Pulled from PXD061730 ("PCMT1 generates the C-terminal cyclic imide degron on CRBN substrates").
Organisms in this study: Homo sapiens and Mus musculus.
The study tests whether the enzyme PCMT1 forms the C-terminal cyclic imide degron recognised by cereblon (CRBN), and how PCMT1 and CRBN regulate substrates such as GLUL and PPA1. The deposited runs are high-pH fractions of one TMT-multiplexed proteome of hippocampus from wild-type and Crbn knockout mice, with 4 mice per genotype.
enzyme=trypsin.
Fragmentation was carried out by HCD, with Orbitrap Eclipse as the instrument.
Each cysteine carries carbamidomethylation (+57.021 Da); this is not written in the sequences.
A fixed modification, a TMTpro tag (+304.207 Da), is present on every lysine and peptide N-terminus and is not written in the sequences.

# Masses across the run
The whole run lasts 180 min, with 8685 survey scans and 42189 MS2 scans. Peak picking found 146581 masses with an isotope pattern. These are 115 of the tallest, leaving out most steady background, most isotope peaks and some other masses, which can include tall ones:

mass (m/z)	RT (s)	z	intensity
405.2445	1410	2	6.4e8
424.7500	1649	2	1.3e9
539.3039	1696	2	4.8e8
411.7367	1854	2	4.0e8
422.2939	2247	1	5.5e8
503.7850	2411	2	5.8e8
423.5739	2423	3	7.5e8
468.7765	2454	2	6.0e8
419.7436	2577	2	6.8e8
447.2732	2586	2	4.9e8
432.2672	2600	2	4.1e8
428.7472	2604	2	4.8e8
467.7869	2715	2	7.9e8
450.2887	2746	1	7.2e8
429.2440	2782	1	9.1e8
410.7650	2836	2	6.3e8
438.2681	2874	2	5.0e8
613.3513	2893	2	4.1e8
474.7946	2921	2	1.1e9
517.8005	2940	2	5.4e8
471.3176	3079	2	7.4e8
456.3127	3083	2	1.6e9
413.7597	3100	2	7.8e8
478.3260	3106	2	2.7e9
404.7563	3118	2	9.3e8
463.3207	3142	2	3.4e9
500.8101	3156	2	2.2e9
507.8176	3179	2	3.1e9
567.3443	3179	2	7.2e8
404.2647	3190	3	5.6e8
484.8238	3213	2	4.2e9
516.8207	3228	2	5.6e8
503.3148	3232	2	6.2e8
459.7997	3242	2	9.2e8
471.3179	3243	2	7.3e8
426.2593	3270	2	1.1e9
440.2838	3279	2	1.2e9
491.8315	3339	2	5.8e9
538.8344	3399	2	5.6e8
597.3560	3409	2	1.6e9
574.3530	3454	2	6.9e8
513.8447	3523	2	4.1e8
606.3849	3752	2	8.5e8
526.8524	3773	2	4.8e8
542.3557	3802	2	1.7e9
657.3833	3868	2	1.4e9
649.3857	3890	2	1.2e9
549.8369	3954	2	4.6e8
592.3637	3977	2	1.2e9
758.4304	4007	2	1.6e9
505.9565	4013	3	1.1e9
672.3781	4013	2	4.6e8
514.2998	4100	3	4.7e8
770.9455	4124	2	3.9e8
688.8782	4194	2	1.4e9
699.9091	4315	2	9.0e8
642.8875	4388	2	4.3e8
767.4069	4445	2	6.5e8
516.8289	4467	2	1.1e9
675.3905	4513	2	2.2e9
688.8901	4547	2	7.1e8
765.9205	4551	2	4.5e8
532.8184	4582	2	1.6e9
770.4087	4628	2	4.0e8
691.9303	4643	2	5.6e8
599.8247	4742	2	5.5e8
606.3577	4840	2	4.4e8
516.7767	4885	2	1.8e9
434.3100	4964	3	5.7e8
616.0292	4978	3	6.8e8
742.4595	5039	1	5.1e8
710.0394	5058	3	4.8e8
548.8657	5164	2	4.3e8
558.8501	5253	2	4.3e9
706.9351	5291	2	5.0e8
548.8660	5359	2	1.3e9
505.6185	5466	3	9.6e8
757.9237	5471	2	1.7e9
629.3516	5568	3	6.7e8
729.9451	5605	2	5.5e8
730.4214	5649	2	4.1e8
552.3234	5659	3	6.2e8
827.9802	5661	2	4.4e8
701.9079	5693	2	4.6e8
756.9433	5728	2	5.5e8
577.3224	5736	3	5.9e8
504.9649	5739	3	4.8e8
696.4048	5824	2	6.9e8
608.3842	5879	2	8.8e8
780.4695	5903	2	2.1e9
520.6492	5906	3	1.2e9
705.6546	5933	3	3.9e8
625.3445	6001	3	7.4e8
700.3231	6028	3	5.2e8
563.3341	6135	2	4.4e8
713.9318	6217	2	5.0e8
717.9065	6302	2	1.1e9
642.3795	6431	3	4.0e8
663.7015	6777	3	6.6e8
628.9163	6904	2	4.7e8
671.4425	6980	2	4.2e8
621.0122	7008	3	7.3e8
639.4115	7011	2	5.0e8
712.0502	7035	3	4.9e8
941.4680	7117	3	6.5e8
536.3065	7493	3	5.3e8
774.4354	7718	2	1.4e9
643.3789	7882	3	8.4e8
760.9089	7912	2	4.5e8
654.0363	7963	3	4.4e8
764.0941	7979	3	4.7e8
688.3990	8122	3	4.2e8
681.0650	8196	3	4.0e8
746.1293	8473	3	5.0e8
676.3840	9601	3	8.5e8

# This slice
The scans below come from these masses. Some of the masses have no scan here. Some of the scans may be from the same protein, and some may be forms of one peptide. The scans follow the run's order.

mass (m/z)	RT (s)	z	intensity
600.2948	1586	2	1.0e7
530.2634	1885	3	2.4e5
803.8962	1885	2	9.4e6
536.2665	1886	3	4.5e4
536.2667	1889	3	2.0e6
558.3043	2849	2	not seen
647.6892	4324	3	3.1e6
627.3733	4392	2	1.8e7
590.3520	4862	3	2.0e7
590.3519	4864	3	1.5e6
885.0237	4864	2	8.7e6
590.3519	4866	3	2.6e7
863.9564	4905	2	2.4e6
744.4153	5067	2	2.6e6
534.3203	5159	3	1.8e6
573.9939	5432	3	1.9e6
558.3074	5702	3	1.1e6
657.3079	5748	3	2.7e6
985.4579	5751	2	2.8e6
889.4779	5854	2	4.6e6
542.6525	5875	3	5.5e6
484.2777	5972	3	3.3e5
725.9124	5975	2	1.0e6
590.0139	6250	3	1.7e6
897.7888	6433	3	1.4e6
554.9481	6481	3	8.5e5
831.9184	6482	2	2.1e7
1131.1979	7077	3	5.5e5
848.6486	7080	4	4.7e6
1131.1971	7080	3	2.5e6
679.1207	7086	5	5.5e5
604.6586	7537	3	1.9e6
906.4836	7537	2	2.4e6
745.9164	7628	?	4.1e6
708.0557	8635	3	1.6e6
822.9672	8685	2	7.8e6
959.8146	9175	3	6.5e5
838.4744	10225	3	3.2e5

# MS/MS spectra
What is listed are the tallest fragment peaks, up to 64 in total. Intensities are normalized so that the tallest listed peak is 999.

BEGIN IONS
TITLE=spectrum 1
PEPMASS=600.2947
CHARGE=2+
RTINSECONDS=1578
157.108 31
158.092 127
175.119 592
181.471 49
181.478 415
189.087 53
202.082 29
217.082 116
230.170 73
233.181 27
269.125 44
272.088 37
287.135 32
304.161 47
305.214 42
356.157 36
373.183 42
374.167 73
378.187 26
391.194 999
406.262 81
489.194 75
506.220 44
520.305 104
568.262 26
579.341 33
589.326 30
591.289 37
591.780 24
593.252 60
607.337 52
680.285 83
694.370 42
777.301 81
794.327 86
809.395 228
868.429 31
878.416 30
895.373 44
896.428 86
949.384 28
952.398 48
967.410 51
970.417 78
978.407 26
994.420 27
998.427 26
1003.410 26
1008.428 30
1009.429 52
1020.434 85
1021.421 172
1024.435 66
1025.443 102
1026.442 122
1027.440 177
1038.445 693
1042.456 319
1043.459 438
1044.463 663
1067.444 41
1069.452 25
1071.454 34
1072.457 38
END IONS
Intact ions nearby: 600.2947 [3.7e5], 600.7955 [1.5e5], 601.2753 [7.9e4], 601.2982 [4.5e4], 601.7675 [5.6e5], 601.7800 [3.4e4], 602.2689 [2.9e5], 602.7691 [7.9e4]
Leading candidate: TNSSDSER
ID confidence: near certain, 99%
Other contenders: none
Source protein: Phosphofurin acidic cluster sorting protein 1 (Pacs1, Q8K212)
Peaks accounted for: 391.19 -> y3, 175.12 -> y1, 809.40 -> b5, 158.09 -> y1-NH3, 217.08 -> int(SE), 520.31 -> b2, 794.33 -> y7, 896.43 -> b6, 680.29 -> y6, 406.26 -> b1, 777.30 -> y7-NH3, 489.19 -> y4-NH3, 374.17 -> y3-NH3, 593.25 -> y5, 189.09 -> int(SE-CO), 607.34 -> b3, 304.16 -> y2, 506.22 -> y4, 694.37 -> b4, 373.18 -> y3-H2O, 305.21 -> intact tag, 591.29 -> precursor-H2O^2, 579.34 -> a3, 287.14 -> y2-NH3, 868.43 -> a6, 157.11 -> y1-H2O, 878.42 -> b6-H2O, 589.33 -> b3-H2O, 202.08 -> int(NS), 591.78 -> precursor-NH3^2

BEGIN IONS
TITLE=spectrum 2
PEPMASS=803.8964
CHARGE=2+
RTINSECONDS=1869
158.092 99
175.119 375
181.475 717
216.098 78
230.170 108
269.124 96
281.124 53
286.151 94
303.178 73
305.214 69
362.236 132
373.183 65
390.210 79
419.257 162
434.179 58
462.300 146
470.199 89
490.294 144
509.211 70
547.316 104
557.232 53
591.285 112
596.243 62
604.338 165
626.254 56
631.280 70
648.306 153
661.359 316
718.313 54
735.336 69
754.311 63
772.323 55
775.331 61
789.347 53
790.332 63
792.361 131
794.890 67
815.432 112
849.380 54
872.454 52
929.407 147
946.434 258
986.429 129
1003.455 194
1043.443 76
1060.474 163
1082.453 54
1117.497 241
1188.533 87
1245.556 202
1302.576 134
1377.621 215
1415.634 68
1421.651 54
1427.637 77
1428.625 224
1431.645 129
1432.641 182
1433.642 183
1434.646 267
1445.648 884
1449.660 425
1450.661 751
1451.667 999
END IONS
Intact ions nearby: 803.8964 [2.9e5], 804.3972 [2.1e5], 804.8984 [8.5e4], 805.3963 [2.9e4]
Leading candidate: GGAGGGPGGSGGGSSQR
ID confidence: near certain, 99%
Other contenders: none
Source protein: Phosphofurin acidic cluster sorting protein 1 (Pacs1, Q8K212)
Peaks accounted for: 175.12 -> y1, 661.36 -> b6, 946.43 -> y11, 1117.50 -> y14, 1245.56 -> y16, 1003.46 -> y12, 604.34 -> b5, 1060.47 -> y13, 419.26 -> b2, 648.31 -> y7, 929.41 -> y11-NH3, 462.30 -> a3, 490.29 -> b3, 362.24 -> b1, 792.36 -> y9, 986.43 -> y12-NH3, 815.43 -> b8, 591.29 -> y6, 547.32 -> b4, 158.09 -> y1-NH3, 269.12 -> int(GGGP), 286.15 -> y2-NH3, 1188.53 -> y15, 390.21 -> y3, 216.10 -> int(SQ), 1043.44 -> y13-NH3, 303.18 -> y2, 631.28 -> y7-NH3, 305.21 -> intact tag, 735.34 -> y8, 794.89 -> precursor-H2O^2, 373.18 -> y3-NH3, 775.33 -> y9-NH3, 849.38 -> y10, 718.31 -> y8-NH3, 872.45 -> b9

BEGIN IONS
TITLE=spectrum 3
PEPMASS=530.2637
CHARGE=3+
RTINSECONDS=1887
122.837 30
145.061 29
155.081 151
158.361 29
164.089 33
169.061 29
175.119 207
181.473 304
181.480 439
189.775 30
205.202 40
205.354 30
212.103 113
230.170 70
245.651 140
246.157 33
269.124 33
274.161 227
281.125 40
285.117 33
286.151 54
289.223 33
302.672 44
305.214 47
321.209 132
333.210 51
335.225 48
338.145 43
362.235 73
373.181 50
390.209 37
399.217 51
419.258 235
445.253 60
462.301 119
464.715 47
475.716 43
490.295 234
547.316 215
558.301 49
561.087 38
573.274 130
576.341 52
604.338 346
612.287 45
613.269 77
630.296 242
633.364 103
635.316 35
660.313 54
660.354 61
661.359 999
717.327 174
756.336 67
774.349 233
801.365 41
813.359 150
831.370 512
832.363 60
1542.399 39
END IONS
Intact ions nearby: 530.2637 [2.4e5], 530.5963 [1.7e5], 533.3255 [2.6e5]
Relative to scan 2, the neutral mass is about 18.01 Da lighter. Recurring here: scan 2's b1, b2, b3, b4, b5, b6, y1 and y3. Moved by the same mass: scan 2's y6 to 573.27, y7 to 630.30, y8 to 717.33, y9 to 774.35, y10 to 831.37.
Leading candidate: GGAGGGPGGSGGGS(-h2o)SQR
ID confidence: very likely, 85%
Other contenders: none
Source protein: Phosphofurin acidic cluster sorting protein 1 (Pacs1, Q8K212)
Peaks accounted for: 661.36 -> b6, 831.37 -> y10, 604.34 -> b5, 630.30 -> y7, 419.26 -> b2, 490.30 -> b3, 774.35 -> y9, 547.32 -> b4, 175.12 -> y1, 717.33 -> y8, 155.08 -> int(GP), 813.36 -> y10-H2O, 573.27 -> y6, 462.30 -> a3, 212.10 -> int(GGP), 633.36 -> a6, 613.27 -> y7-NH3, 362.24 -> b1, 756.34 -> y9-H2O, 286.15 -> y2-NH3, 576.34 -> a5, 373.18 -> y3-NH3, 305.21 -> intact tag, 464.72 -> y11^2, 612.29 -> y7-H2O, 390.21 -> y3, 269.12 -> int(GGGP), 285.12 -> int(S(-h2o)SQ), 145.06 -> int(GS)

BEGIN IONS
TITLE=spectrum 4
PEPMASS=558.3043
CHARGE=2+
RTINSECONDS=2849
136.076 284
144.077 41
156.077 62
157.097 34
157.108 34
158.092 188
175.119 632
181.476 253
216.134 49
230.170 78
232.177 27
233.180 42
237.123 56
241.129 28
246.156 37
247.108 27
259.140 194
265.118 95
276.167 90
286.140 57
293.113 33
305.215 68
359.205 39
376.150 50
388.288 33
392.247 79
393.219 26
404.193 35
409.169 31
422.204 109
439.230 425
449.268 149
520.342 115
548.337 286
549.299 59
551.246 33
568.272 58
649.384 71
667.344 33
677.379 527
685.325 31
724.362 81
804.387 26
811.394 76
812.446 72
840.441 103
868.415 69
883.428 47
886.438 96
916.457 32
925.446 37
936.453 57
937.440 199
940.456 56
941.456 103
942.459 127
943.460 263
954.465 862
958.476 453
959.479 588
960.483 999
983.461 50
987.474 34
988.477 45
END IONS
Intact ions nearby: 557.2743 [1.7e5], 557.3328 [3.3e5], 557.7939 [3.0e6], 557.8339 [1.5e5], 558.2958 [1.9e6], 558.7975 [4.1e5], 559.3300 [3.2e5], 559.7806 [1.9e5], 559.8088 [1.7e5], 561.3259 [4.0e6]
Leading candidate: SGVEYTR
ID confidence: near certain, 99%
Other contenders: none
Source protein: Semaphorin-4A (Sema4a, Q62178)
Peaks accounted for: 175.12 -> y1, 677.38 -> b4, 439.23 -> y3, 548.34 -> b3, 136.08 -> immonium Y, 259.14 -> y2-NH3, 158.09 -> y1-NH3, 449.27 -> b2, 520.34 -> a3, 422.20 -> y3-NH3, 840.44 -> b5, 276.17 -> y2, 724.36 -> y6, 392.25 -> b1, 812.45 -> a5, 649.38 -> a4, 305.22 -> intact tag, 549.30 -> precursor-H2O^2, 568.27 -> y4, 286.14 -> int(GVE), 157.11 -> y1-H2O, 551.25 -> y4-NH3, 667.34 -> y5

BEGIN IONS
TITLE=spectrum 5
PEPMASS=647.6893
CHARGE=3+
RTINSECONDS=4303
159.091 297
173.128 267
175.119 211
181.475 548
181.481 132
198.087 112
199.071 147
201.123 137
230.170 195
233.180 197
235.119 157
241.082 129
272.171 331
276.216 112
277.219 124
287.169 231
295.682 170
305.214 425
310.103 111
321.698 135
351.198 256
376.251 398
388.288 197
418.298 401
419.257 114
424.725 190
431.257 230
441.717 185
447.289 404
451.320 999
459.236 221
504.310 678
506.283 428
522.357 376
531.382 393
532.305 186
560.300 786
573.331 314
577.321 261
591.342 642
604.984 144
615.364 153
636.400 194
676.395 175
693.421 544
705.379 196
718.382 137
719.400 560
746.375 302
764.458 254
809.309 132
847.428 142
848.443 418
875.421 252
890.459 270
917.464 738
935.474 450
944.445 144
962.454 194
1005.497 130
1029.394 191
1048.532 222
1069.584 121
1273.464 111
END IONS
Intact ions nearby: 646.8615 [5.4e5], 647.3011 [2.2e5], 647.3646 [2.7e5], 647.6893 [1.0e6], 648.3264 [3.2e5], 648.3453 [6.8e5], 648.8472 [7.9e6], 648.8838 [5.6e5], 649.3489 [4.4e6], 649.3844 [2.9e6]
Leading candidate: AAGSQESLEAGNAK
ID confidence: near certain, 99%
Other contenders: none
Source protein: Sister chromatid cohesion protein PDS5 homolog A (Pds5a, Q6A026)
Peaks accounted for: 451.32 -> y1, 917.46 -> b7-H2O, 504.31 -> b3, 591.34 -> b4, 719.40 -> b5, 693.42 -> y4, 935.47 -> b7, 305.21 -> intact tag, 848.44 -> b6, 447.29 -> b2, 376.25 -> b1, 522.36 -> y2, 573.33 -> b4-H2O, 764.46 -> y5, 636.40 -> y3, 676.40 -> y4-NH3

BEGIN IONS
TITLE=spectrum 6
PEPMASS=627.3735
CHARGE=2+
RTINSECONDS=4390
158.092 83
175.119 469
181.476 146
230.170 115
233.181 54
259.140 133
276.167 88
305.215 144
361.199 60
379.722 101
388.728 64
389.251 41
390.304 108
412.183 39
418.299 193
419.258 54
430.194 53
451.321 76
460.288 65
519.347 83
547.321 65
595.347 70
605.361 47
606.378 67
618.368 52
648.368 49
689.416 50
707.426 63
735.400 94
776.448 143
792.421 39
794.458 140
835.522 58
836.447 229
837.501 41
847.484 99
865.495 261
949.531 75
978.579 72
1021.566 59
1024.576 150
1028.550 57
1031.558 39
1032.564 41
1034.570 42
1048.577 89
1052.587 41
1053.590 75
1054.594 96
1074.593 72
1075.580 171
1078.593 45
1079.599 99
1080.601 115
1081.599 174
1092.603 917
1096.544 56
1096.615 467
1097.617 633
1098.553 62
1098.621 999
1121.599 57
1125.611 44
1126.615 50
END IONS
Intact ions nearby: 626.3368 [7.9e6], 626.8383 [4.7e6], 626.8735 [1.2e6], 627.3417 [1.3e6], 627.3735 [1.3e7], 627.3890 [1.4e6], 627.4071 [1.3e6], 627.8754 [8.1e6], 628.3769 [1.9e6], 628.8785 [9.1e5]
Leading candidate: LTSTSAITR
ID confidence: near certain, 99%
Other contenders: none
Source protein: Phosphofurin acidic cluster sorting protein 1 (Pacs1, Q8K212)
Peaks accounted for: 175.12 -> y1, 865.50 -> b6, 836.45 -> y8, 418.30 -> b1, 305.22 -> intact tag, 776.45 -> b5-H2O, 794.46 -> b5, 259.14 -> y2-NH3, 390.30 -> a1, 847.48 -> b6-H2O, 735.40 -> y7, 276.17 -> y2, 519.35 -> b2, 158.09 -> y1-NH3, 978.58 -> b7, 606.38 -> b3, 460.29 -> y4, 547.32 -> y5, 707.43 -> b4, 618.37 -> precursor-H2O^2, 689.42 -> b4-H2O, 648.37 -> y6, 837.50 -> a6, 389.25 -> y3

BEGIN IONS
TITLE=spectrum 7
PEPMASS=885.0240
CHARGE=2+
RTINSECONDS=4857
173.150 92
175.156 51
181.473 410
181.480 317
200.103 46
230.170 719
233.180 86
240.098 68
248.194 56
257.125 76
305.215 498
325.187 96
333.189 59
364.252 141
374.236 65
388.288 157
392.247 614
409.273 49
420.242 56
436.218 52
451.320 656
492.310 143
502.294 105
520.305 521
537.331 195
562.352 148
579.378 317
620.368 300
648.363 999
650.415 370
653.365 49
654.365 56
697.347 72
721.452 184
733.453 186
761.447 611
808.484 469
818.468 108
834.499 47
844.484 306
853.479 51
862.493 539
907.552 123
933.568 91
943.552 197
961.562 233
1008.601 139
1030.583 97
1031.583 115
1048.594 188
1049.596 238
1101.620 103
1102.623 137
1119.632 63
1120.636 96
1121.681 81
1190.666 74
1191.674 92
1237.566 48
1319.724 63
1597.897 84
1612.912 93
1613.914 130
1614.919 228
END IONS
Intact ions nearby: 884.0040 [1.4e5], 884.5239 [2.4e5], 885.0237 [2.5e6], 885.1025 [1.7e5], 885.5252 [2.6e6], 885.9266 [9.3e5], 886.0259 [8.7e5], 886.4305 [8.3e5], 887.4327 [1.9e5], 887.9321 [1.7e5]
Leading candidate: SQQLTVSAAQK
ID confidence: near certain, 99%
Other contenders: none
Source protein: Ras/Rap GTPase-activating protein SynGAP (Syngap1, F6SEU4)
Peaks accounted for: 648.36 -> b3, 451.32 -> y1, 392.25 -> b1, 761.45 -> b4, 862.49 -> b5, 520.31 -> b2, 305.22 -> intact tag, 808.48 -> y5, 650.42 -> y3, 579.38 -> y2, 844.48 -> b5-H2O, 620.37 -> a3, 1049.60 -> b7 M+1, 961.56 -> b6, 943.55 -> b6-H2O, 1048.59 -> b7, 733.45 -> a4, 721.45 -> y4, 562.35 -> y2-NH3, 492.31 -> a2, 364.25 -> a1, 1008.60 -> y7, 1102.62 -> b8-H2O M+1, 907.55 -> y6, 1031.58 -> b7-H2O M+1, 502.29 -> b2-H2O, 1101.62 -> b8-H2O, 1030.58 -> b7-H2O, 1191.67 -> b9 M+1, 933.57 -> a6, 1121.68 -> y8, 257.13 -> int(QQ), 1190.67 -> b9, 1119.63 -> b8, 834.50 -> a5, 200.10 -> int(AQ)

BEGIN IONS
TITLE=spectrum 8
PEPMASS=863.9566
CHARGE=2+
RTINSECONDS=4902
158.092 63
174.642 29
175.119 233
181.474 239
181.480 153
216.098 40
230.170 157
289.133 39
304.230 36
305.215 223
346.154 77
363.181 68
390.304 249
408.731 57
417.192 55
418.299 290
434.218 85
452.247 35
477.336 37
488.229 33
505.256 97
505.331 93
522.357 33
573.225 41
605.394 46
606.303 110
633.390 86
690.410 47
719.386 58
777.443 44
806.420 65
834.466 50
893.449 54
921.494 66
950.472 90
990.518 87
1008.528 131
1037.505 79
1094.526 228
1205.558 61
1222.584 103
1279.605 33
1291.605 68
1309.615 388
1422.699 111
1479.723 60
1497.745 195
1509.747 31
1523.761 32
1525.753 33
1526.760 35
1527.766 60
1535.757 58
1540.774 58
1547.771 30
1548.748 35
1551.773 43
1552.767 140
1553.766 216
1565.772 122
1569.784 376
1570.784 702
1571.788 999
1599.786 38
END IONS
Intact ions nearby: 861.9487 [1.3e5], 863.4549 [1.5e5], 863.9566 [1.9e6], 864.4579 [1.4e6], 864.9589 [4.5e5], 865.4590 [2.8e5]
Leading candidate: LSQGSGSSITAAGMR
ID confidence: near certain, 99%
Other contenders: none
Source protein: Ras/Rap GTPase-activating protein SynGAP (Syngap1, F6SEU4)
Peaks accounted for: 1309.62 -> y14, 418.30 -> b1, 390.30 -> a1, 175.12 -> y1, 1094.53 -> y12, 305.22 -> intact tag, 1008.53 -> b8, 606.30 -> y6, 1222.58 -> y13, 505.26 -> y5, 505.33 -> b2, 950.47 -> y10, 990.52 -> b8-H2O, 633.39 -> b3, 434.22 -> y4, 1037.51 -> y11, 346.15 -> y3-NH3, 363.18 -> y3, 1291.61 -> y14-H2O, 921.49 -> b7, 806.42 -> y8, 158.09 -> y1-NH3, 1205.56 -> y13-NH3, 719.39 -> y7, 1535.76 -> b14-NH3, 417.19 -> y4-NH3, 893.45 -> y9, 834.47 -> b6, 690.41 -> b4, 605.39 -> a3, 777.44 -> b5, 216.10 -> int(SQ), 289.13 -> y2-NH3, 477.34 -> a2, 488.23 -> y5-NH3

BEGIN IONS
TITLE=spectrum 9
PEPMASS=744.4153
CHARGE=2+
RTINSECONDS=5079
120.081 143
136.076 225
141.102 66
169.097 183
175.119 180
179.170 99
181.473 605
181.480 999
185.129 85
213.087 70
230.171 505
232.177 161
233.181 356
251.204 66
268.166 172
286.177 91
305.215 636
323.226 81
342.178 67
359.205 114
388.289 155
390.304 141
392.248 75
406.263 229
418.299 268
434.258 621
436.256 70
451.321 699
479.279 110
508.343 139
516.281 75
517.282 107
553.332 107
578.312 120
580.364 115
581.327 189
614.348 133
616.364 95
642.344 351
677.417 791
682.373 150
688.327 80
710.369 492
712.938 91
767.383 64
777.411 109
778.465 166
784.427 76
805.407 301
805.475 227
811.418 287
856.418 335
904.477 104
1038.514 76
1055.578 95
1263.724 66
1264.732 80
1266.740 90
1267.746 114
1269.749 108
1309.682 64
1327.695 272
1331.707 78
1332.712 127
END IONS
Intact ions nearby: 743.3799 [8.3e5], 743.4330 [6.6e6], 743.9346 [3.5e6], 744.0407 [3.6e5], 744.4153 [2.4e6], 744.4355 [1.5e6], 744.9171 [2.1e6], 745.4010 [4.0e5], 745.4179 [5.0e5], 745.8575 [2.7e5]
Leading candidate: EFETPEK
ID confidence: near certain, 99%
Other contenders: none
Source protein: Nucleolar protein 58 (Nop58, Q6DFW4)
Peaks accounted for: 677.42 -> y3, 451.32 -> y1, 305.22 -> intact tag, 434.26 -> b1, 710.37 -> b3, 811.42 -> b4, 406.26 -> a1, 581.33 -> b2, 778.47 -> y4, 682.37 -> a3, 120.08 -> immonium F, 580.36 -> y2, 553.33 -> a2

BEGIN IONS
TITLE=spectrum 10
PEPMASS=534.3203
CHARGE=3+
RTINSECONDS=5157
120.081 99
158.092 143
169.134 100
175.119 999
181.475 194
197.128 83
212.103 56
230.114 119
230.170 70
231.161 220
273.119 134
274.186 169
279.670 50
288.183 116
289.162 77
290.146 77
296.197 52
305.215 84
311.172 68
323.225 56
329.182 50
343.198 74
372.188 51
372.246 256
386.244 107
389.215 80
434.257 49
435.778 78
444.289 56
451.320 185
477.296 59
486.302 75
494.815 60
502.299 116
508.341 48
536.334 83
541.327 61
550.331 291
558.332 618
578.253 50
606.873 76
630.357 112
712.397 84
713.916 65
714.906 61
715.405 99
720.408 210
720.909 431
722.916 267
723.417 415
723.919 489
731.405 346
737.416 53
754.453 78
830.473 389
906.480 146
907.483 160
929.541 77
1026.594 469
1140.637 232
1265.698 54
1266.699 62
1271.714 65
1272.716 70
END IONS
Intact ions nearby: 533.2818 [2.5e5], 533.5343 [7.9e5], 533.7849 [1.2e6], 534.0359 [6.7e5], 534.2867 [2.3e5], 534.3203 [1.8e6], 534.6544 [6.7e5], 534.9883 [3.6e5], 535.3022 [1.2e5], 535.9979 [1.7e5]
Leading candidate: RNPVVTQLVDR
ID confidence: near certain, 99%
Other contenders: none
Source protein: Carboxypeptidase D (Cpd, O89001)
Peaks accounted for: 175.12 -> y1, 558.33 -> b2-NH3, 1026.59 -> y9, 830.47 -> y7, 731.41 -> y6, 550.33 -> b7^2, 1140.64 -> y10, 231.16 -> b1^2, 158.09 -> y1-NH3, 273.12 -> y2-NH3, 230.11 -> int(TQ), 288.18 -> b2^2, 502.30 -> y4, 630.36 -> y5, 386.24 -> b4^2, 169.13 -> int(PV-CO), 305.22 -> intact tag, 197.13 -> int(PV), 389.22 -> y3, 435.78 -> b5^2, 754.45 -> b4-NH3, 929.54 -> y8, 290.15 -> y2, 606.87 -> b8^2, 486.30 -> b6^2, 343.20 -> int(TQL), 311.17 -> int(NPV), 713.92 -> b10^2, 541.33 -> b7-H2O^2, 477.30 -> b6-H2O^2, 212.10 -> int(NP), 296.20 -> int(PVV), 372.19 -> y3-NH3, 279.67 -> b2-NH3^2, 329.18 -> int(VTQ)

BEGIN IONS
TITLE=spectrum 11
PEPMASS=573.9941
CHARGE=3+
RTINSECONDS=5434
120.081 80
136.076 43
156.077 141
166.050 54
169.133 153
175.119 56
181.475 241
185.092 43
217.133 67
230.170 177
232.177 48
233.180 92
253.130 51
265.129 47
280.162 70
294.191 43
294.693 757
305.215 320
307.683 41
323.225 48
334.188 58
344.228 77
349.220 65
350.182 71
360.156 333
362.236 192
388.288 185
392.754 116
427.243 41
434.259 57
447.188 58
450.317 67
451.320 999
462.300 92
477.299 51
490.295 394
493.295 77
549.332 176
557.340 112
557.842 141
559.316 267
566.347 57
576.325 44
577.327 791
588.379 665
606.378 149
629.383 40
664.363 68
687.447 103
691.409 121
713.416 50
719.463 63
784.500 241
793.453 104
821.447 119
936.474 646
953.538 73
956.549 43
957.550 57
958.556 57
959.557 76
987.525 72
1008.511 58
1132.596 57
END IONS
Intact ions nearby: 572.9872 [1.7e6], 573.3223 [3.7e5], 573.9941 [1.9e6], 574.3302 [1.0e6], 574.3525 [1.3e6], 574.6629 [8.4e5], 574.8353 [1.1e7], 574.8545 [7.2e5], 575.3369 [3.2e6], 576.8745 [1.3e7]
Leading candidate: GQSPFDPVHK
ID confidence: near certain, 99%
Other contenders: none
Source protein: Semaphorin-4A (Sema4a, Q62178)
Peaks accounted for: 451.32 -> y1, 577.33 -> b3, 294.69 -> y2^2, 588.38 -> y2, 936.47 -> b6, 490.30 -> b2, 360.16 -> int(PFD), 305.22 -> intact tag, 559.32 -> b3-H2O, 784.50 -> y4, 362.24 -> b1, 549.33 -> a3, 821.45 -> b5, 392.75 -> y4^2, 793.45 -> a5, 687.45 -> y3, 462.30 -> a2, 120.08 -> immonium F, 344.23 -> y3^2, 334.19 -> int(PVH), 447.19 -> int(SPFD), 1132.60 -> b8, 185.09 -> int(SP)

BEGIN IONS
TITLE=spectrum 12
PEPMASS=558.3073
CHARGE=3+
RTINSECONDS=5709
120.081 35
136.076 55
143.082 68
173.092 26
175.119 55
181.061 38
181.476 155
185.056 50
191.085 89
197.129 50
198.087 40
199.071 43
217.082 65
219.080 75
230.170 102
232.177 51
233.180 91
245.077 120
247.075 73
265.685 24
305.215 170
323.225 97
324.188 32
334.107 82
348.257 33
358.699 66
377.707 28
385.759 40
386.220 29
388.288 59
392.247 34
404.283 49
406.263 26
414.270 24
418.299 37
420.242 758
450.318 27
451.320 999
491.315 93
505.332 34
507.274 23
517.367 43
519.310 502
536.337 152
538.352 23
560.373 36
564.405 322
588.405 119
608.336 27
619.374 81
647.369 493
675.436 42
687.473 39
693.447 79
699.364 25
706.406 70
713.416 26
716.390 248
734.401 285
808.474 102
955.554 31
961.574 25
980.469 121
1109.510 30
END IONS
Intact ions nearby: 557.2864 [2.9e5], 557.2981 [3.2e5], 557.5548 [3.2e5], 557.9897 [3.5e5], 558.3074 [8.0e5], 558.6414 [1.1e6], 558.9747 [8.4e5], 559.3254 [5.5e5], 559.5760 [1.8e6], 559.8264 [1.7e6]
Leading candidate: DVQSMDELK
ID confidence: near certain, 99%
Other contenders: none
Source protein: Transcription elongation factor SPT6 (Supt6h, Q62383)
Peaks accounted for: 451.32 -> y1, 420.24 -> b1, 519.31 -> b2, 647.37 -> b3, 564.41 -> y2, 734.40 -> b4, 716.39 -> b4-H2O, 305.22 -> intact tag, 980.47 -> b6, 245.08 -> int(DE), 808.47 -> y4, 491.32 -> a2, 191.09 -> int(SM-CO), 334.11 -> int(SMD), 619.37 -> a3, 693.45 -> y3, 219.08 -> int(SM), 247.08 -> int(MD), 706.41 -> a4, 217.08 -> int(DE-CO), 675.44 -> y3-H2O, 392.25 -> a1, 1109.51 -> b7

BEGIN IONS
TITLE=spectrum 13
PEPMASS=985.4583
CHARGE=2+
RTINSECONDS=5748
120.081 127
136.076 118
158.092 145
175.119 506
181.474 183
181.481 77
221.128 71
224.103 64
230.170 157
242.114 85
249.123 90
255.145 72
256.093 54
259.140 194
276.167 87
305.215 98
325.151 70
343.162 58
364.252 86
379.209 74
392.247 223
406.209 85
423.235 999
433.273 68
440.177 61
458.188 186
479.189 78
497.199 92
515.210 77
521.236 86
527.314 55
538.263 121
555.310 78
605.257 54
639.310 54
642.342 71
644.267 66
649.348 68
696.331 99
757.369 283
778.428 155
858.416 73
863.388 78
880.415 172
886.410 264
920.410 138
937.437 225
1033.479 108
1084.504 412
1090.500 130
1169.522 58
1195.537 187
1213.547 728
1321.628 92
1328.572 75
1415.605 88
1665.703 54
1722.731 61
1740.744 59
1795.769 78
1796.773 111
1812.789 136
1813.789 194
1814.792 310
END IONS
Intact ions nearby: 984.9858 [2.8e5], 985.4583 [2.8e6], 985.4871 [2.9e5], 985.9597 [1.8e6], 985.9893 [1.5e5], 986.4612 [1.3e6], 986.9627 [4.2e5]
Leading candidate: SYSDEFGPSGTDFTR
ID confidence: near certain, 99%
Other contenders: none
Source protein: Ras/Rap GTPase-activating protein SynGAP (Syngap1, F6SEU4)
Peaks accounted for: 423.24 -> y3, 1213.55 -> y11, 175.12 -> y1, 1084.50 -> y10, 757.37 -> b4, 886.41 -> b5, 937.44 -> y9, 392.25 -> b1, 259.14 -> y2-NH3, 1195.54 -> y11-H2O, 458.19 -> int(PSGTD), 880.42 -> y8, 158.09 -> y1-NH3, 920.41 -> y9-NH3, 1090.50 -> b7, 120.08 -> immonium F, 538.26 -> y4, 136.08 -> immonium Y, 1033.48 -> b6, 696.33 -> y6, 305.22 -> intact tag, 249.12 -> int(FT), 1415.61 -> y13, 276.17 -> y2, 364.25 -> a1, 521.24 -> y4-NH3, 406.21 -> y3-NH3, 242.11 -> int(GPS), 555.31 -> b2, 863.39 -> y8-NH3, 1328.57 -> y12, 858.42 -> a5, 221.13 -> int(FT-CO), 642.34 -> b3, 224.10 -> int(GPS-H2O), 343.16 -> int(PSGT), 527.31 -> a2, 605.26 -> int(PSGTDF), 639.31 -> y5

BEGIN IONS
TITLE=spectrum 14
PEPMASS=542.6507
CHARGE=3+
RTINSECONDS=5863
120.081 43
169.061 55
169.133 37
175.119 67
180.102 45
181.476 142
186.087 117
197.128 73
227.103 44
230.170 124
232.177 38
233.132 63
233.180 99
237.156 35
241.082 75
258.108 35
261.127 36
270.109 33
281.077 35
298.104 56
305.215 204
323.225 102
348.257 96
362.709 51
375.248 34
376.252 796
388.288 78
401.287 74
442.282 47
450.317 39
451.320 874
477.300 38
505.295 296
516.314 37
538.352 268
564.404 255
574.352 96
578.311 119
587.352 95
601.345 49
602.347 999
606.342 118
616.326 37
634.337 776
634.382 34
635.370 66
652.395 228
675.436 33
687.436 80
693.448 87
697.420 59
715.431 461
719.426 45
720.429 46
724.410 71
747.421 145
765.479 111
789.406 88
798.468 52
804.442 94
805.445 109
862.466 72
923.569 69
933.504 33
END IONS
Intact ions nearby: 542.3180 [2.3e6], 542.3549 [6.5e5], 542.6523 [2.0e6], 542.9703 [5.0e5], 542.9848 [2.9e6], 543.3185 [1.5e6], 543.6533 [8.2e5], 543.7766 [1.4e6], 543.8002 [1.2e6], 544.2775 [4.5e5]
Leading candidate: AEELGQELK via the M+1 peak
ID confidence: very likely, 90%
Other contenders: none
Source protein: Nuclear mitotic apparatus protein 1 (Numa1, E9Q7G0)
Peaks accounted for: 451.32 -> y1, 376.25 -> b1, 634.34 -> b3, 505.30 -> b2, 564.40 -> y2, 305.22 -> intact tag, 747.42 -> b4, 606.34 -> a3, 186.09 -> int(GQ), 805.45 -> b5 M+1, 348.26 -> a1, 804.44 -> b5, 693.45 -> y3, 720.43 -> a4 M+1, 719.43 -> a4, 477.30 -> a2, 616.33 -> b3-H2O, 258.11 -> int(QE), 675.44 -> y3-H2O

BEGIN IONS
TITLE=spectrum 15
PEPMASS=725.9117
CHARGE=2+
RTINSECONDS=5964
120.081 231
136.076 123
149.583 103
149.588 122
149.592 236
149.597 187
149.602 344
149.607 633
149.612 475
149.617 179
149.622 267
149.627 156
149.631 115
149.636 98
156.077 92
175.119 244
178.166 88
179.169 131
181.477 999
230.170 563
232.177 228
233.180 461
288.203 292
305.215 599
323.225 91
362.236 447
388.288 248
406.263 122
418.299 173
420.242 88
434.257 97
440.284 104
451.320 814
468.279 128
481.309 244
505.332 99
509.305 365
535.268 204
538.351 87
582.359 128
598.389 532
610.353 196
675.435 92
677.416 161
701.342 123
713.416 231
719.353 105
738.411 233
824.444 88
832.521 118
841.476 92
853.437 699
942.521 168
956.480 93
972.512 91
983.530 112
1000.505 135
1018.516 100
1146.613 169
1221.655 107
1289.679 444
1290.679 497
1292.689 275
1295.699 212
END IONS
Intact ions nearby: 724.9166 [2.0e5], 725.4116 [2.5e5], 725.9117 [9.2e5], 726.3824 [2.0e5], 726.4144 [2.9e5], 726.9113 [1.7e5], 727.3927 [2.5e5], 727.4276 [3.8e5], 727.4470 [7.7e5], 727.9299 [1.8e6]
Leading candidate: GFTQDFK
ID confidence: near certain, 99%
Other contenders: none
Source protein: U4/U6.U5 tri-snRNP-associated protein 1 (Sart1, Q9Z315)
Peaks accounted for: 451.32 -> y1, 853.44 -> b5, 305.22 -> intact tag, 598.39 -> y2, 362.24 -> b1, 509.31 -> b2, 481.31 -> a2, 738.41 -> b4, 713.42 -> y3, 120.08 -> immonium F, 610.35 -> b3, 942.52 -> y5, 1000.51 -> b6, 582.36 -> a3, 841.48 -> y4, 972.51 -> a6, 824.44 -> y4-NH3

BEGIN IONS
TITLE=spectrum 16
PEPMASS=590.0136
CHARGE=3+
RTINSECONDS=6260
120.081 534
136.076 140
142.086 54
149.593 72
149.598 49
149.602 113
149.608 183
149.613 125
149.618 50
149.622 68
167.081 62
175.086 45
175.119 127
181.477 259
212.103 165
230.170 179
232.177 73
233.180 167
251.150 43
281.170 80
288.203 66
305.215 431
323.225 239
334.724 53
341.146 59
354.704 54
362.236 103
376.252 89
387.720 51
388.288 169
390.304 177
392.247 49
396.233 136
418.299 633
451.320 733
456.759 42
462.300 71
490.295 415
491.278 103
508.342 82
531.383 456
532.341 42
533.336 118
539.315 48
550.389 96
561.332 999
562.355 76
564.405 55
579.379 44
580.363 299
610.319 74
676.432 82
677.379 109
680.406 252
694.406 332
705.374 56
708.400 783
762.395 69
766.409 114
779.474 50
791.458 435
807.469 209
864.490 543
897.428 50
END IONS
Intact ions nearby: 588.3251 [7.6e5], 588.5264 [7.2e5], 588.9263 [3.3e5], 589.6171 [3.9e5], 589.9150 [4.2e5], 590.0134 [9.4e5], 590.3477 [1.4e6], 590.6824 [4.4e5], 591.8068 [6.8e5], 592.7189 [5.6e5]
Leading candidate: GQAFVGLPNEK
ID confidence: near certain, 99%
Other contenders: none
Source protein: RNA-binding region-containing protein 3 (Rnpc3, Q3UZ01)
Peaks accounted for: 561.33 -> b3, 708.40 -> b4, 451.32 -> y1, 864.49 -> b6, 120.08 -> immonium F, 791.46 -> y4, 305.22 -> intact tag, 490.30 -> b2, 694.41 -> y3, 580.36 -> y2, 680.41 -> a4, 807.47 -> b5, 212.10 -> int(PN), 396.23 -> y4^2, 533.34 -> a3, 677.38 -> y3-NH3, 362.24 -> b1, 562.36 -> y2-H2O, 462.30 -> a2, 341.15 -> int(PNE), 387.72 -> y4-NH3^2, 779.47 -> a5

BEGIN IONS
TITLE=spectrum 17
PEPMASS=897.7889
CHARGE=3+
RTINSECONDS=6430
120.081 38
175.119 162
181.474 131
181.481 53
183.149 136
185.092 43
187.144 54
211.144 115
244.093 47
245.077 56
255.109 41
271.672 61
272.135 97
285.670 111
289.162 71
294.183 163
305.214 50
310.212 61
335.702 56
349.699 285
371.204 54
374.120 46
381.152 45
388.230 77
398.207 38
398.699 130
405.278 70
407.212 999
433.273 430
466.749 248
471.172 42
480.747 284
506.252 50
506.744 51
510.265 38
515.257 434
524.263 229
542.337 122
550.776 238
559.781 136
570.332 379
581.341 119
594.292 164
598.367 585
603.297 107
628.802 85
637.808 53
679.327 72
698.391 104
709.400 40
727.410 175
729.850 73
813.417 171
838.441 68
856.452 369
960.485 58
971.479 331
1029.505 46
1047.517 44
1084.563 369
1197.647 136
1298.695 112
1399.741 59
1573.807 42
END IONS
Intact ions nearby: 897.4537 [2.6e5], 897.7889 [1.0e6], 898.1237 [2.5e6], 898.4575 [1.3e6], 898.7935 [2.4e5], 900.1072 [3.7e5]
Leading candidate: QHQDFSASSTTILDEEPIVNR
ID confidence: near certain, 99%
Other contenders: none
Source protein: U4/U6.U5 tri-snRNP-associated protein 1 (Sart1, Q9Z315)
Peaks accounted for: 407.21 -> b4^2, 598.37 -> y5, 515.26 -> b6-H2O^2, 433.27 -> b1, 570.33 -> b2, 1084.56 -> y9, 856.45 -> y7, 971.48 -> y8, 349.70 -> b3^2, 480.75 -> b5^2, 550.78 -> b7-H2O^2, 524.26 -> b6^2, 727.41 -> y6, 813.42 -> b4, 594.29 -> b8-H2O^2, 175.12 -> y1, 559.78 -> b7^2, 183.15 -> int(PI-CO), 1197.65 -> y10, 398.70 -> b4-NH3^2, 542.34 -> a2, 581.34 -> y5-NH3, 211.14 -> int(PI), 1298.70 -> y11, 285.67 -> b2^2, 603.30 -> b8^2, 698.39 -> b3, 272.14 -> y2-NH3, 388.23 -> y3, 289.16 -> y2, 405.28 -> a1, 838.44 -> y7-H2O, 310.21 -> int(PIV), 1399.74 -> y12, 960.49 -> b5, 245.08 -> int(DE), 371.20 -> y3-NH3, 637.81 -> b9-H2O^2, 305.21 -> intact tag, 244.09 -> int(QD), 1029.51 -> b6-H2O, 374.12 -> int(DEE), 381.15 -> int(HQD), 1047.52 -> b6, 1573.81 -> y14, 471.17 -> int(DEEP), 709.40 -> y6-H2O, 120.08 -> immonium F, 398.21 -> b4-H2O^2

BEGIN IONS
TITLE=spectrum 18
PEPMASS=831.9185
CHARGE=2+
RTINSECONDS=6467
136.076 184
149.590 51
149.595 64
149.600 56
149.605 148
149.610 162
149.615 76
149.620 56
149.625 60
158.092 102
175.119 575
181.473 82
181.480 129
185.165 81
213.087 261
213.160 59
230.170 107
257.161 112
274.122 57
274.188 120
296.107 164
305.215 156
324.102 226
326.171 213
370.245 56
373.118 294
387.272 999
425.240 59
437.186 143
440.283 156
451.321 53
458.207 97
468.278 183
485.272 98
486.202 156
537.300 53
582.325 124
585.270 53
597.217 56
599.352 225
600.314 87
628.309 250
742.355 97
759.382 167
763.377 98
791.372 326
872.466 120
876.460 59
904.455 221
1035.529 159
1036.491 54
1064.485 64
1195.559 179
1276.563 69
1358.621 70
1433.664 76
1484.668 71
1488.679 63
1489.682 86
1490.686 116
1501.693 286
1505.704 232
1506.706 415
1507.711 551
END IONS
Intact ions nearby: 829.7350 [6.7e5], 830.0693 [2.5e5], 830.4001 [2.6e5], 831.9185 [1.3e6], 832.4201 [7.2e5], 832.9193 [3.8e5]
Leading candidate: YCYICPDIVR
ID confidence: near certain, 99%
Other contenders: none
Source protein: Actin-related protein 3B (Actr3b, Q641P0)
Peaks accounted for: 387.27 -> y3, 175.12 -> y1, 791.37 -> b3, 373.12 -> int(CPD), 213.09 -> int(PD), 628.31 -> b2, 324.10 -> int(CY), 599.35 -> y5, 904.46 -> b4, 326.17 -> int(PDI), 136.08 -> immonium Y, 468.28 -> b1, 1195.56 -> y9, 759.38 -> y6, 296.11 -> int(CY-CO), 1035.53 -> y8, 305.22 -> intact tag, 440.28 -> a1, 486.20 -> int(ICPD), 437.19 -> int(CYI), 582.33 -> y5-NH3, 872.47 -> y7, 274.19 -> y2, 257.16 -> y2-NH3, 158.09 -> y1-NH3, 485.27 -> y4-NH3, 763.38 -> a3, 742.36 -> y6-NH3, 600.31 -> a2, 185.17 -> int(IV-CO), 1276.56 -> b7, 1064.49 -> b5, 876.46 -> a4, 213.16 -> int(IV), 425.24 -> int(PDIV), 274.12 -> int(IC), 370.25 -> y3-NH3, 597.22 -> int(CYIC), 1036.49 -> a5

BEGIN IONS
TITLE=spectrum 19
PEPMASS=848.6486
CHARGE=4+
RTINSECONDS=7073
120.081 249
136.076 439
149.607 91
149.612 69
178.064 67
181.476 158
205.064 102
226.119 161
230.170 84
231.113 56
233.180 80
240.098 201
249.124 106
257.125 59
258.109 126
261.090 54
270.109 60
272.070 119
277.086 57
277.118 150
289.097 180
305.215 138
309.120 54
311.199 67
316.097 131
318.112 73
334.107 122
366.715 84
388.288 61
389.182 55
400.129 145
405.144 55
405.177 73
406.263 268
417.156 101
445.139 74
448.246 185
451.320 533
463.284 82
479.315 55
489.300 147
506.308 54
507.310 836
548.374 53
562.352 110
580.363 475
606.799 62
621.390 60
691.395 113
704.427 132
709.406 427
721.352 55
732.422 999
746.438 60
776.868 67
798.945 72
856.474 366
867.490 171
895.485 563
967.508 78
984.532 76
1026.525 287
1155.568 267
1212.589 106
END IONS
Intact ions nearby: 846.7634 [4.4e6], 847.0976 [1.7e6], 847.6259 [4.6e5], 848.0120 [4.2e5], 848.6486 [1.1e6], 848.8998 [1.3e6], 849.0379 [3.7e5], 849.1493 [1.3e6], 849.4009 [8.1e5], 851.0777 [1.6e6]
Leading candidate: TTPQYMEGM(ox)EQVFEQCQQFEEK
ID confidence: near certain, 99%
Other contenders: none
Source protein: Protein kinase C and casein kinase substrate in neurons protein 1 (Pacsin1, Q61644)
Peaks accounted for: 732.42 -> b4, 507.31 -> b2, 895.49 -> b5, 451.32 -> y1, 580.36 -> y2, 136.08 -> immonium Y, 709.41 -> y3, 856.47 -> y4, 1026.53 -> b6, 406.26 -> b1, 1155.57 -> b7, 120.08 -> immonium F, 240.10 -> int(EQ-H2O), 289.10 -> int(QC), 867.49 -> a5, 226.12 -> int(PQ), 277.12 -> int(FE), 489.30 -> b2-H2O, 305.22 -> intact tag, 704.43 -> a4, 316.10 -> int(EGM(ox)-H2O), 258.11 -> int(EQ), 334.11 -> int(EGM(ox)), 691.40 -> y3-H2O, 562.35 -> y2-H2O, 249.12 -> int(FE-CO), 1212.59 -> b8, 205.06 -> int(GM(ox)), 417.16 -> int(QCQ), 967.51 -> y5-NH3, 984.53 -> y5, 405.18 -> int(FEQ), 318.11 -> int(MEG), 257.13 -> int(QQ), 277.09 -> int(M(ox)E), 479.32 -> a2, 389.18 -> int(PQY), 405.14 -> int(M(ox)EQ), 261.09 -> int(ME)

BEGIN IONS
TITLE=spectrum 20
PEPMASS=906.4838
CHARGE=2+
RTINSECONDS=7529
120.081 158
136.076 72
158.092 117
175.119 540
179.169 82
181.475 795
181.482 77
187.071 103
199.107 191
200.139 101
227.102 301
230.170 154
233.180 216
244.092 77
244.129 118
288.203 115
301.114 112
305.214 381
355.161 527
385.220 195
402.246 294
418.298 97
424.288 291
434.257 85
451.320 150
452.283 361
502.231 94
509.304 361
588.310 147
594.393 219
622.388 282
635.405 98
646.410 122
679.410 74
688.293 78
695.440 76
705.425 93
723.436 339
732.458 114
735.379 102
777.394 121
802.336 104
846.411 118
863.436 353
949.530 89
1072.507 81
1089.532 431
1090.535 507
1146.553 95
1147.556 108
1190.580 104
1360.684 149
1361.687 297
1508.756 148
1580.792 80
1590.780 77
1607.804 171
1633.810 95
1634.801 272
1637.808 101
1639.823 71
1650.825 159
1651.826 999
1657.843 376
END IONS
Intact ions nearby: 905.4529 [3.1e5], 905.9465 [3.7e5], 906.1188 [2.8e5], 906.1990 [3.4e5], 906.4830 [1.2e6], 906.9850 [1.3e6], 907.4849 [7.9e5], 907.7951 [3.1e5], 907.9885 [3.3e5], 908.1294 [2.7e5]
Leading candidate: FGLTPEQFGENLR
ID confidence: near certain, 99%
Other contenders: none
Source protein: Transcription elongation factor SPT6 (Supt6h, Q62383)
Peaks accounted for: 175.12 -> y1, 355.16 -> int(PEQ), 1090.54 -> y9 M+1, 1089.53 -> y9, 305.21 -> intact tag, 509.30 -> b2, 452.28 -> b1, 863.44 -> y7, 723.44 -> b4, 402.25 -> y3, 424.29 -> a1, 622.39 -> b3, 594.39 -> a3, 385.22 -> y3-NH3, 120.08 -> immonium F, 1360.68 -> y12, 588.31 -> y5, 846.41 -> y7-NH3, 158.09 -> y1-NH3, 288.20 -> y2, 301.11 -> int(GEN), 1190.58 -> y10, 735.38 -> y6, 502.23 -> int(PEQF), 705.43 -> b4-H2O, 949.53 -> b6, 1072.51 -> y9-NH3, 688.29 -> int(PEQFGE), 695.44 -> a4

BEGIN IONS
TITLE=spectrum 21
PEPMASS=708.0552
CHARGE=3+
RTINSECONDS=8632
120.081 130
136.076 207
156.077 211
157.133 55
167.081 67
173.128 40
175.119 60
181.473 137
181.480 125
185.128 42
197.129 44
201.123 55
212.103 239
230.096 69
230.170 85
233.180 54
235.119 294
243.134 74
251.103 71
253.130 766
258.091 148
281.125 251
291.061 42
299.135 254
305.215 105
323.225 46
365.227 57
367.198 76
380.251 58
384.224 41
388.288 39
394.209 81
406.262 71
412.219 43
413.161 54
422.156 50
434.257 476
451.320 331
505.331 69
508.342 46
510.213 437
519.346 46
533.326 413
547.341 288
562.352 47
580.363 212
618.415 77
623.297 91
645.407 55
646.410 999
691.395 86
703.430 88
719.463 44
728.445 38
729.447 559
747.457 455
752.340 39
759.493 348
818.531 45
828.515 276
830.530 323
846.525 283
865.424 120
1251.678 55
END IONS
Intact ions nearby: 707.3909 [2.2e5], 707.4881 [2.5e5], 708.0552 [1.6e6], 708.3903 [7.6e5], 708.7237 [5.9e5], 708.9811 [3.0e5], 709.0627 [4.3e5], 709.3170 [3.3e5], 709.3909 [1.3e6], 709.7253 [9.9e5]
Leading candidate: EVLTVPNSILELPCPH
ID confidence: near certain, 99%
Other contenders: none
Source protein: Semaphorin-4A (Sema4a, Q62178)
Peaks accounted for: 646.41 -> b3, 253.13 -> y2, 729.45 -> b4-H2O, 434.26 -> b1, 747.46 -> b4, 510.21 -> y4, 533.33 -> b2, 235.12 -> y2-H2O, 846.53 -> b5, 828.52 -> b5-H2O, 299.14 -> int(PNS), 281.13 -> int(PNS-H2O), 212.10 -> int(PN), 156.08 -> y1, 258.09 -> int(PC), 865.42 -> y7, 305.22 -> intact tag, 623.30 -> y5, 618.42 -> a3, 243.13 -> int(LE), 406.26 -> a1, 505.33 -> a2, 230.10 -> int(PC-CO), 201.12 -> int(TV), 413.16 -> y3, 818.53 -> a5, 719.46 -> a4, 197.13 -> int(VP), 412.22 -> int(TVPN), 173.13 -> int(TV-CO), 752.34 -> y6

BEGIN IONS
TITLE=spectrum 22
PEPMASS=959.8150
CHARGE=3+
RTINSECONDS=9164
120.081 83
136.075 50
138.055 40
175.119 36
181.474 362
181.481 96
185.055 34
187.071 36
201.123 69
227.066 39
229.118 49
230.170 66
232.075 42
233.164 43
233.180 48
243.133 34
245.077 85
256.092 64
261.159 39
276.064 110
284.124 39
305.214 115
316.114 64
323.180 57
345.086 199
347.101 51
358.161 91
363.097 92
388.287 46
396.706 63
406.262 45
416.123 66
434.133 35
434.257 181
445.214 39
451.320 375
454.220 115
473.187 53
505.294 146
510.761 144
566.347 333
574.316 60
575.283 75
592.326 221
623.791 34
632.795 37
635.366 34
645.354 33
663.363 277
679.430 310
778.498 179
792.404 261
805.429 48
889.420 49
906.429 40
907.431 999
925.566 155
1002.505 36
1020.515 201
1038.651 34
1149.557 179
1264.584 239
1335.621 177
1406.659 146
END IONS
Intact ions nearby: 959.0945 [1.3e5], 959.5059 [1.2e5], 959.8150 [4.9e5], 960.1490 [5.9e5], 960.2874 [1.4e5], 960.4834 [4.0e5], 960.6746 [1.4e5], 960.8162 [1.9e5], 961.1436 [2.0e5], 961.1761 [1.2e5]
Leading candidate: EASAEDLEDAACDSALFVIDK
ID confidence: near certain, 99%
Other contenders: none
Source protein: Deoxynucleotidyltransferase terminal-interacting protein 2 (Dnttip2, Q8R2M2)
Peaks accounted for: 907.43 -> b6, 451.32 -> y1, 566.35 -> y2, 679.43 -> y3, 663.36 -> b4, 792.40 -> b5, 1264.58 -> b9, 592.33 -> b3, 1020.52 -> b7, 345.09 -> int(CDS-H2O), 434.26 -> b1, 1149.56 -> b8, 778.50 -> y4, 1335.62 -> b10, 925.57 -> y5, 505.29 -> b2, 1406.66 -> b11, 305.21 -> intact tag, 276.06 -> int(CD), 363.10 -> int(CDS), 358.16 -> int(EDL), 245.08 -> int(ED), 120.08 -> immonium F, 201.12 -> int(DL-CO), 316.11 -> int(AED), 574.32 -> b3-H2O, 473.19 -> int(DLED), 347.10 -> int(ACD), 889.42 -> b6-H2O, 229.12 -> int(DL), 406.26 -> a1, 233.16 -> int(LF-CO), 232.08 -> int(AC), 227.07 -> int(ED-H2O), 261.16 -> int(LF), 187.07 -> int(DA), 1002.51 -> b7-H2O, 434.13 -> int(ACDS), 635.37 -> a4, 243.13 -> int(LE), 1038.65 -> y6, 645.35 -> b4-H2O

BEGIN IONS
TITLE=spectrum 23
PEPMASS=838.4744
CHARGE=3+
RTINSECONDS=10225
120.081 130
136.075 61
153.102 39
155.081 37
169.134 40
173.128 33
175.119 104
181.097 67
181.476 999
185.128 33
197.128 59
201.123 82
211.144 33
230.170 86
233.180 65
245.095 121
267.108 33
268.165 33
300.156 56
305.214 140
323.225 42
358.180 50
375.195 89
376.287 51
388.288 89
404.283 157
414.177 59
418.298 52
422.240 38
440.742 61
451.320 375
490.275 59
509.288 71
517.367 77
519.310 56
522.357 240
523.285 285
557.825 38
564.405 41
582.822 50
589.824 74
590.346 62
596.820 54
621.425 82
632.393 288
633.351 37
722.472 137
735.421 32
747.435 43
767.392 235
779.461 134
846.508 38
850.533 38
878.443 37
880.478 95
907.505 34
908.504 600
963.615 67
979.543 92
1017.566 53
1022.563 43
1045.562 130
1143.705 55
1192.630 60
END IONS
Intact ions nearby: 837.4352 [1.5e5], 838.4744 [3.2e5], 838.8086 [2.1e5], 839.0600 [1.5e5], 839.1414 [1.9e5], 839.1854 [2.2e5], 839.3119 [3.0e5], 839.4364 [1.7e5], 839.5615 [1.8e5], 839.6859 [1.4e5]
Leading candidate: VLDFEHFLPM(ox)LQTVAK via the M+1 peak
ID confidence: very likely, 90%
Other contenders: none
Source protein: Myosin light polypeptide 6 (Myl6, Q60605)
Peaks accounted for: 908.50 -> b5, 451.32 -> y1, 632.39 -> b3, 523.29 -> b6^2, 522.36 -> y2, 404.28 -> b1, 305.21 -> intact tag, 722.47 -> y4, 779.46 -> b4, 120.08 -> immonium F, 1045.56 -> b6, 245.10 -> int(PM(ox)), 201.12 -> int(TV), 621.43 -> y3, 517.37 -> b2, 963.62 -> y6, 1192.63 -> b7, 414.18 -> int(FEH), 1143.71 -> y8-CH4SO, 596.82 -> b7^2, 1017.57 -> a6, 376.29 -> a1, 358.18 -> int(LPM(ox)), 850.53 -> y5, 211.14 -> int(LP), 173.13 -> int(TV-CO), 267.11 -> int(EH)

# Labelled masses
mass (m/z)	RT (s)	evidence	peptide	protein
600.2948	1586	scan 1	TNSSDSER	Pacs1
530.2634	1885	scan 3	GGAGGGPGGSGGGS(-h2o)SQR	Pacs1
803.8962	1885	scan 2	GGAGGGPGGSGGGSSQR	Pacs1
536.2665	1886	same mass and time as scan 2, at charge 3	GGAGGGPGGSGGGSSQR	Pacs1
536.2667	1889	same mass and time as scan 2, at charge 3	GGAGGGPGGSGGGSSQR	Pacs1
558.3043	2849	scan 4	SGVEYTR	Sema4a
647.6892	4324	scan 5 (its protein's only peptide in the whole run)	AAGSQESLEAGNAK	Pds5a (rests on one peptide)
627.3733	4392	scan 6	LTSTSAITR	Pacs1
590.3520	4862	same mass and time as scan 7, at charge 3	SQQLTVSAAQK	Syngap1
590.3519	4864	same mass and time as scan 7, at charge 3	SQQLTVSAAQK	Syngap1
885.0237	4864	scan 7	SQQLTVSAAQK	Syngap1
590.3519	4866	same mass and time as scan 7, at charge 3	SQQLTVSAAQK	Syngap1
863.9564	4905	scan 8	LSQGSGSSITAAGMR	Syngap1
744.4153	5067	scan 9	EFETPEK	Nop58
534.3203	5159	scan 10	RNPVVTQLVDR	Cpd
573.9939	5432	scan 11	GQSPFDPVHK	Sema4a
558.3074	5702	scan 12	DVQSMDELK	Supt6h
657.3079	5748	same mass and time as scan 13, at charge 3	SYSDEFGPSGTDFTR	Syngap1
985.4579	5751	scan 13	SYSDEFGPSGTDFTR	Syngap1
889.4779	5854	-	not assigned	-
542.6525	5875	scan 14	AEELGQELK via the M+1 peak	Numa1
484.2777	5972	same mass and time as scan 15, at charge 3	GFTQDFK	Sart1
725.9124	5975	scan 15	GFTQDFK	Sart1
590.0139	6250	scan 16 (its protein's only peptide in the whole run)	GQAFVGLPNEK	Rnpc3 (rests on one peptide)
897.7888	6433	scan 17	QHQDFSASSTTILDEEPIVNR	Sart1
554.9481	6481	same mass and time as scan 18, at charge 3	YCYICPDIVR	Actr3b
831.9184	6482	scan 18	YCYICPDIVR	Actr3b
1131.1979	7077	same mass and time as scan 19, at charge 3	TTPQYMEGM(ox)EQVFEQCQQFEEK	Pacsin1
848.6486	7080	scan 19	TTPQYMEGM(ox)EQVFEQCQQFEEK	Pacsin1
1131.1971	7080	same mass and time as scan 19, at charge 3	TTPQYMEGM(ox)EQVFEQCQQFEEK	Pacsin1
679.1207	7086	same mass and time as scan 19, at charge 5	TTPQYMEGM(ox)EQVFEQCQQFEEK	Pacsin1
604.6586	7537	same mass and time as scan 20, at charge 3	FGLTPEQFGENLR	Supt6h
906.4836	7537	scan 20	FGLTPEQFGENLR	Supt6h
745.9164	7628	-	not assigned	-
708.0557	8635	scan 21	EVLTVPNSILELPCPH	Sema4a
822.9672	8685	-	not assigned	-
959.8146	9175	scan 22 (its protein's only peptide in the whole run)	EASAEDLEDAACDSALFVIDK	Dnttip2 (rests on one peptide)
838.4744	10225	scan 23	VLDFEHFLPM(ox)LQTVAK via the M+1 peak	Myl6

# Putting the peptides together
- Scans 1, 2, 3 and 6: 3 peptides of Phosphofurin acidic cluster sorting protein 1 (Pacs1, Q8K212). These scans cover residues 5-21, 316-324 and 524-531 of its 961 residues.
- Scans 4, 11 and 21: 3 peptides of Semaphorin-4A (Sema4a, Q62178). These scans cover residues 174-183, 411-417 and 566-581 of its 760 residues.
- Scans 7, 8 and 13: 3 peptides of Ras/Rap GTPase-activating protein SynGAP (Syngap1, F6SEU4). These scans cover residues 891-905, 1005-1019 and 1070-1080 of its 1340 residues.
- Scans 12 and 20: 2 peptides of Transcription elongation factor SPT6 (Supt6h, Q62383). These scans cover residues 453-461 and 539-551 of its 1726 residues.
- Scans 15 and 17: 2 peptides of U4/U6.U5 tri-snRNP-associated protein 1 (Sart1, Q9Z315). These scans cover residues 622-642 and 699-705 of its 806 residues.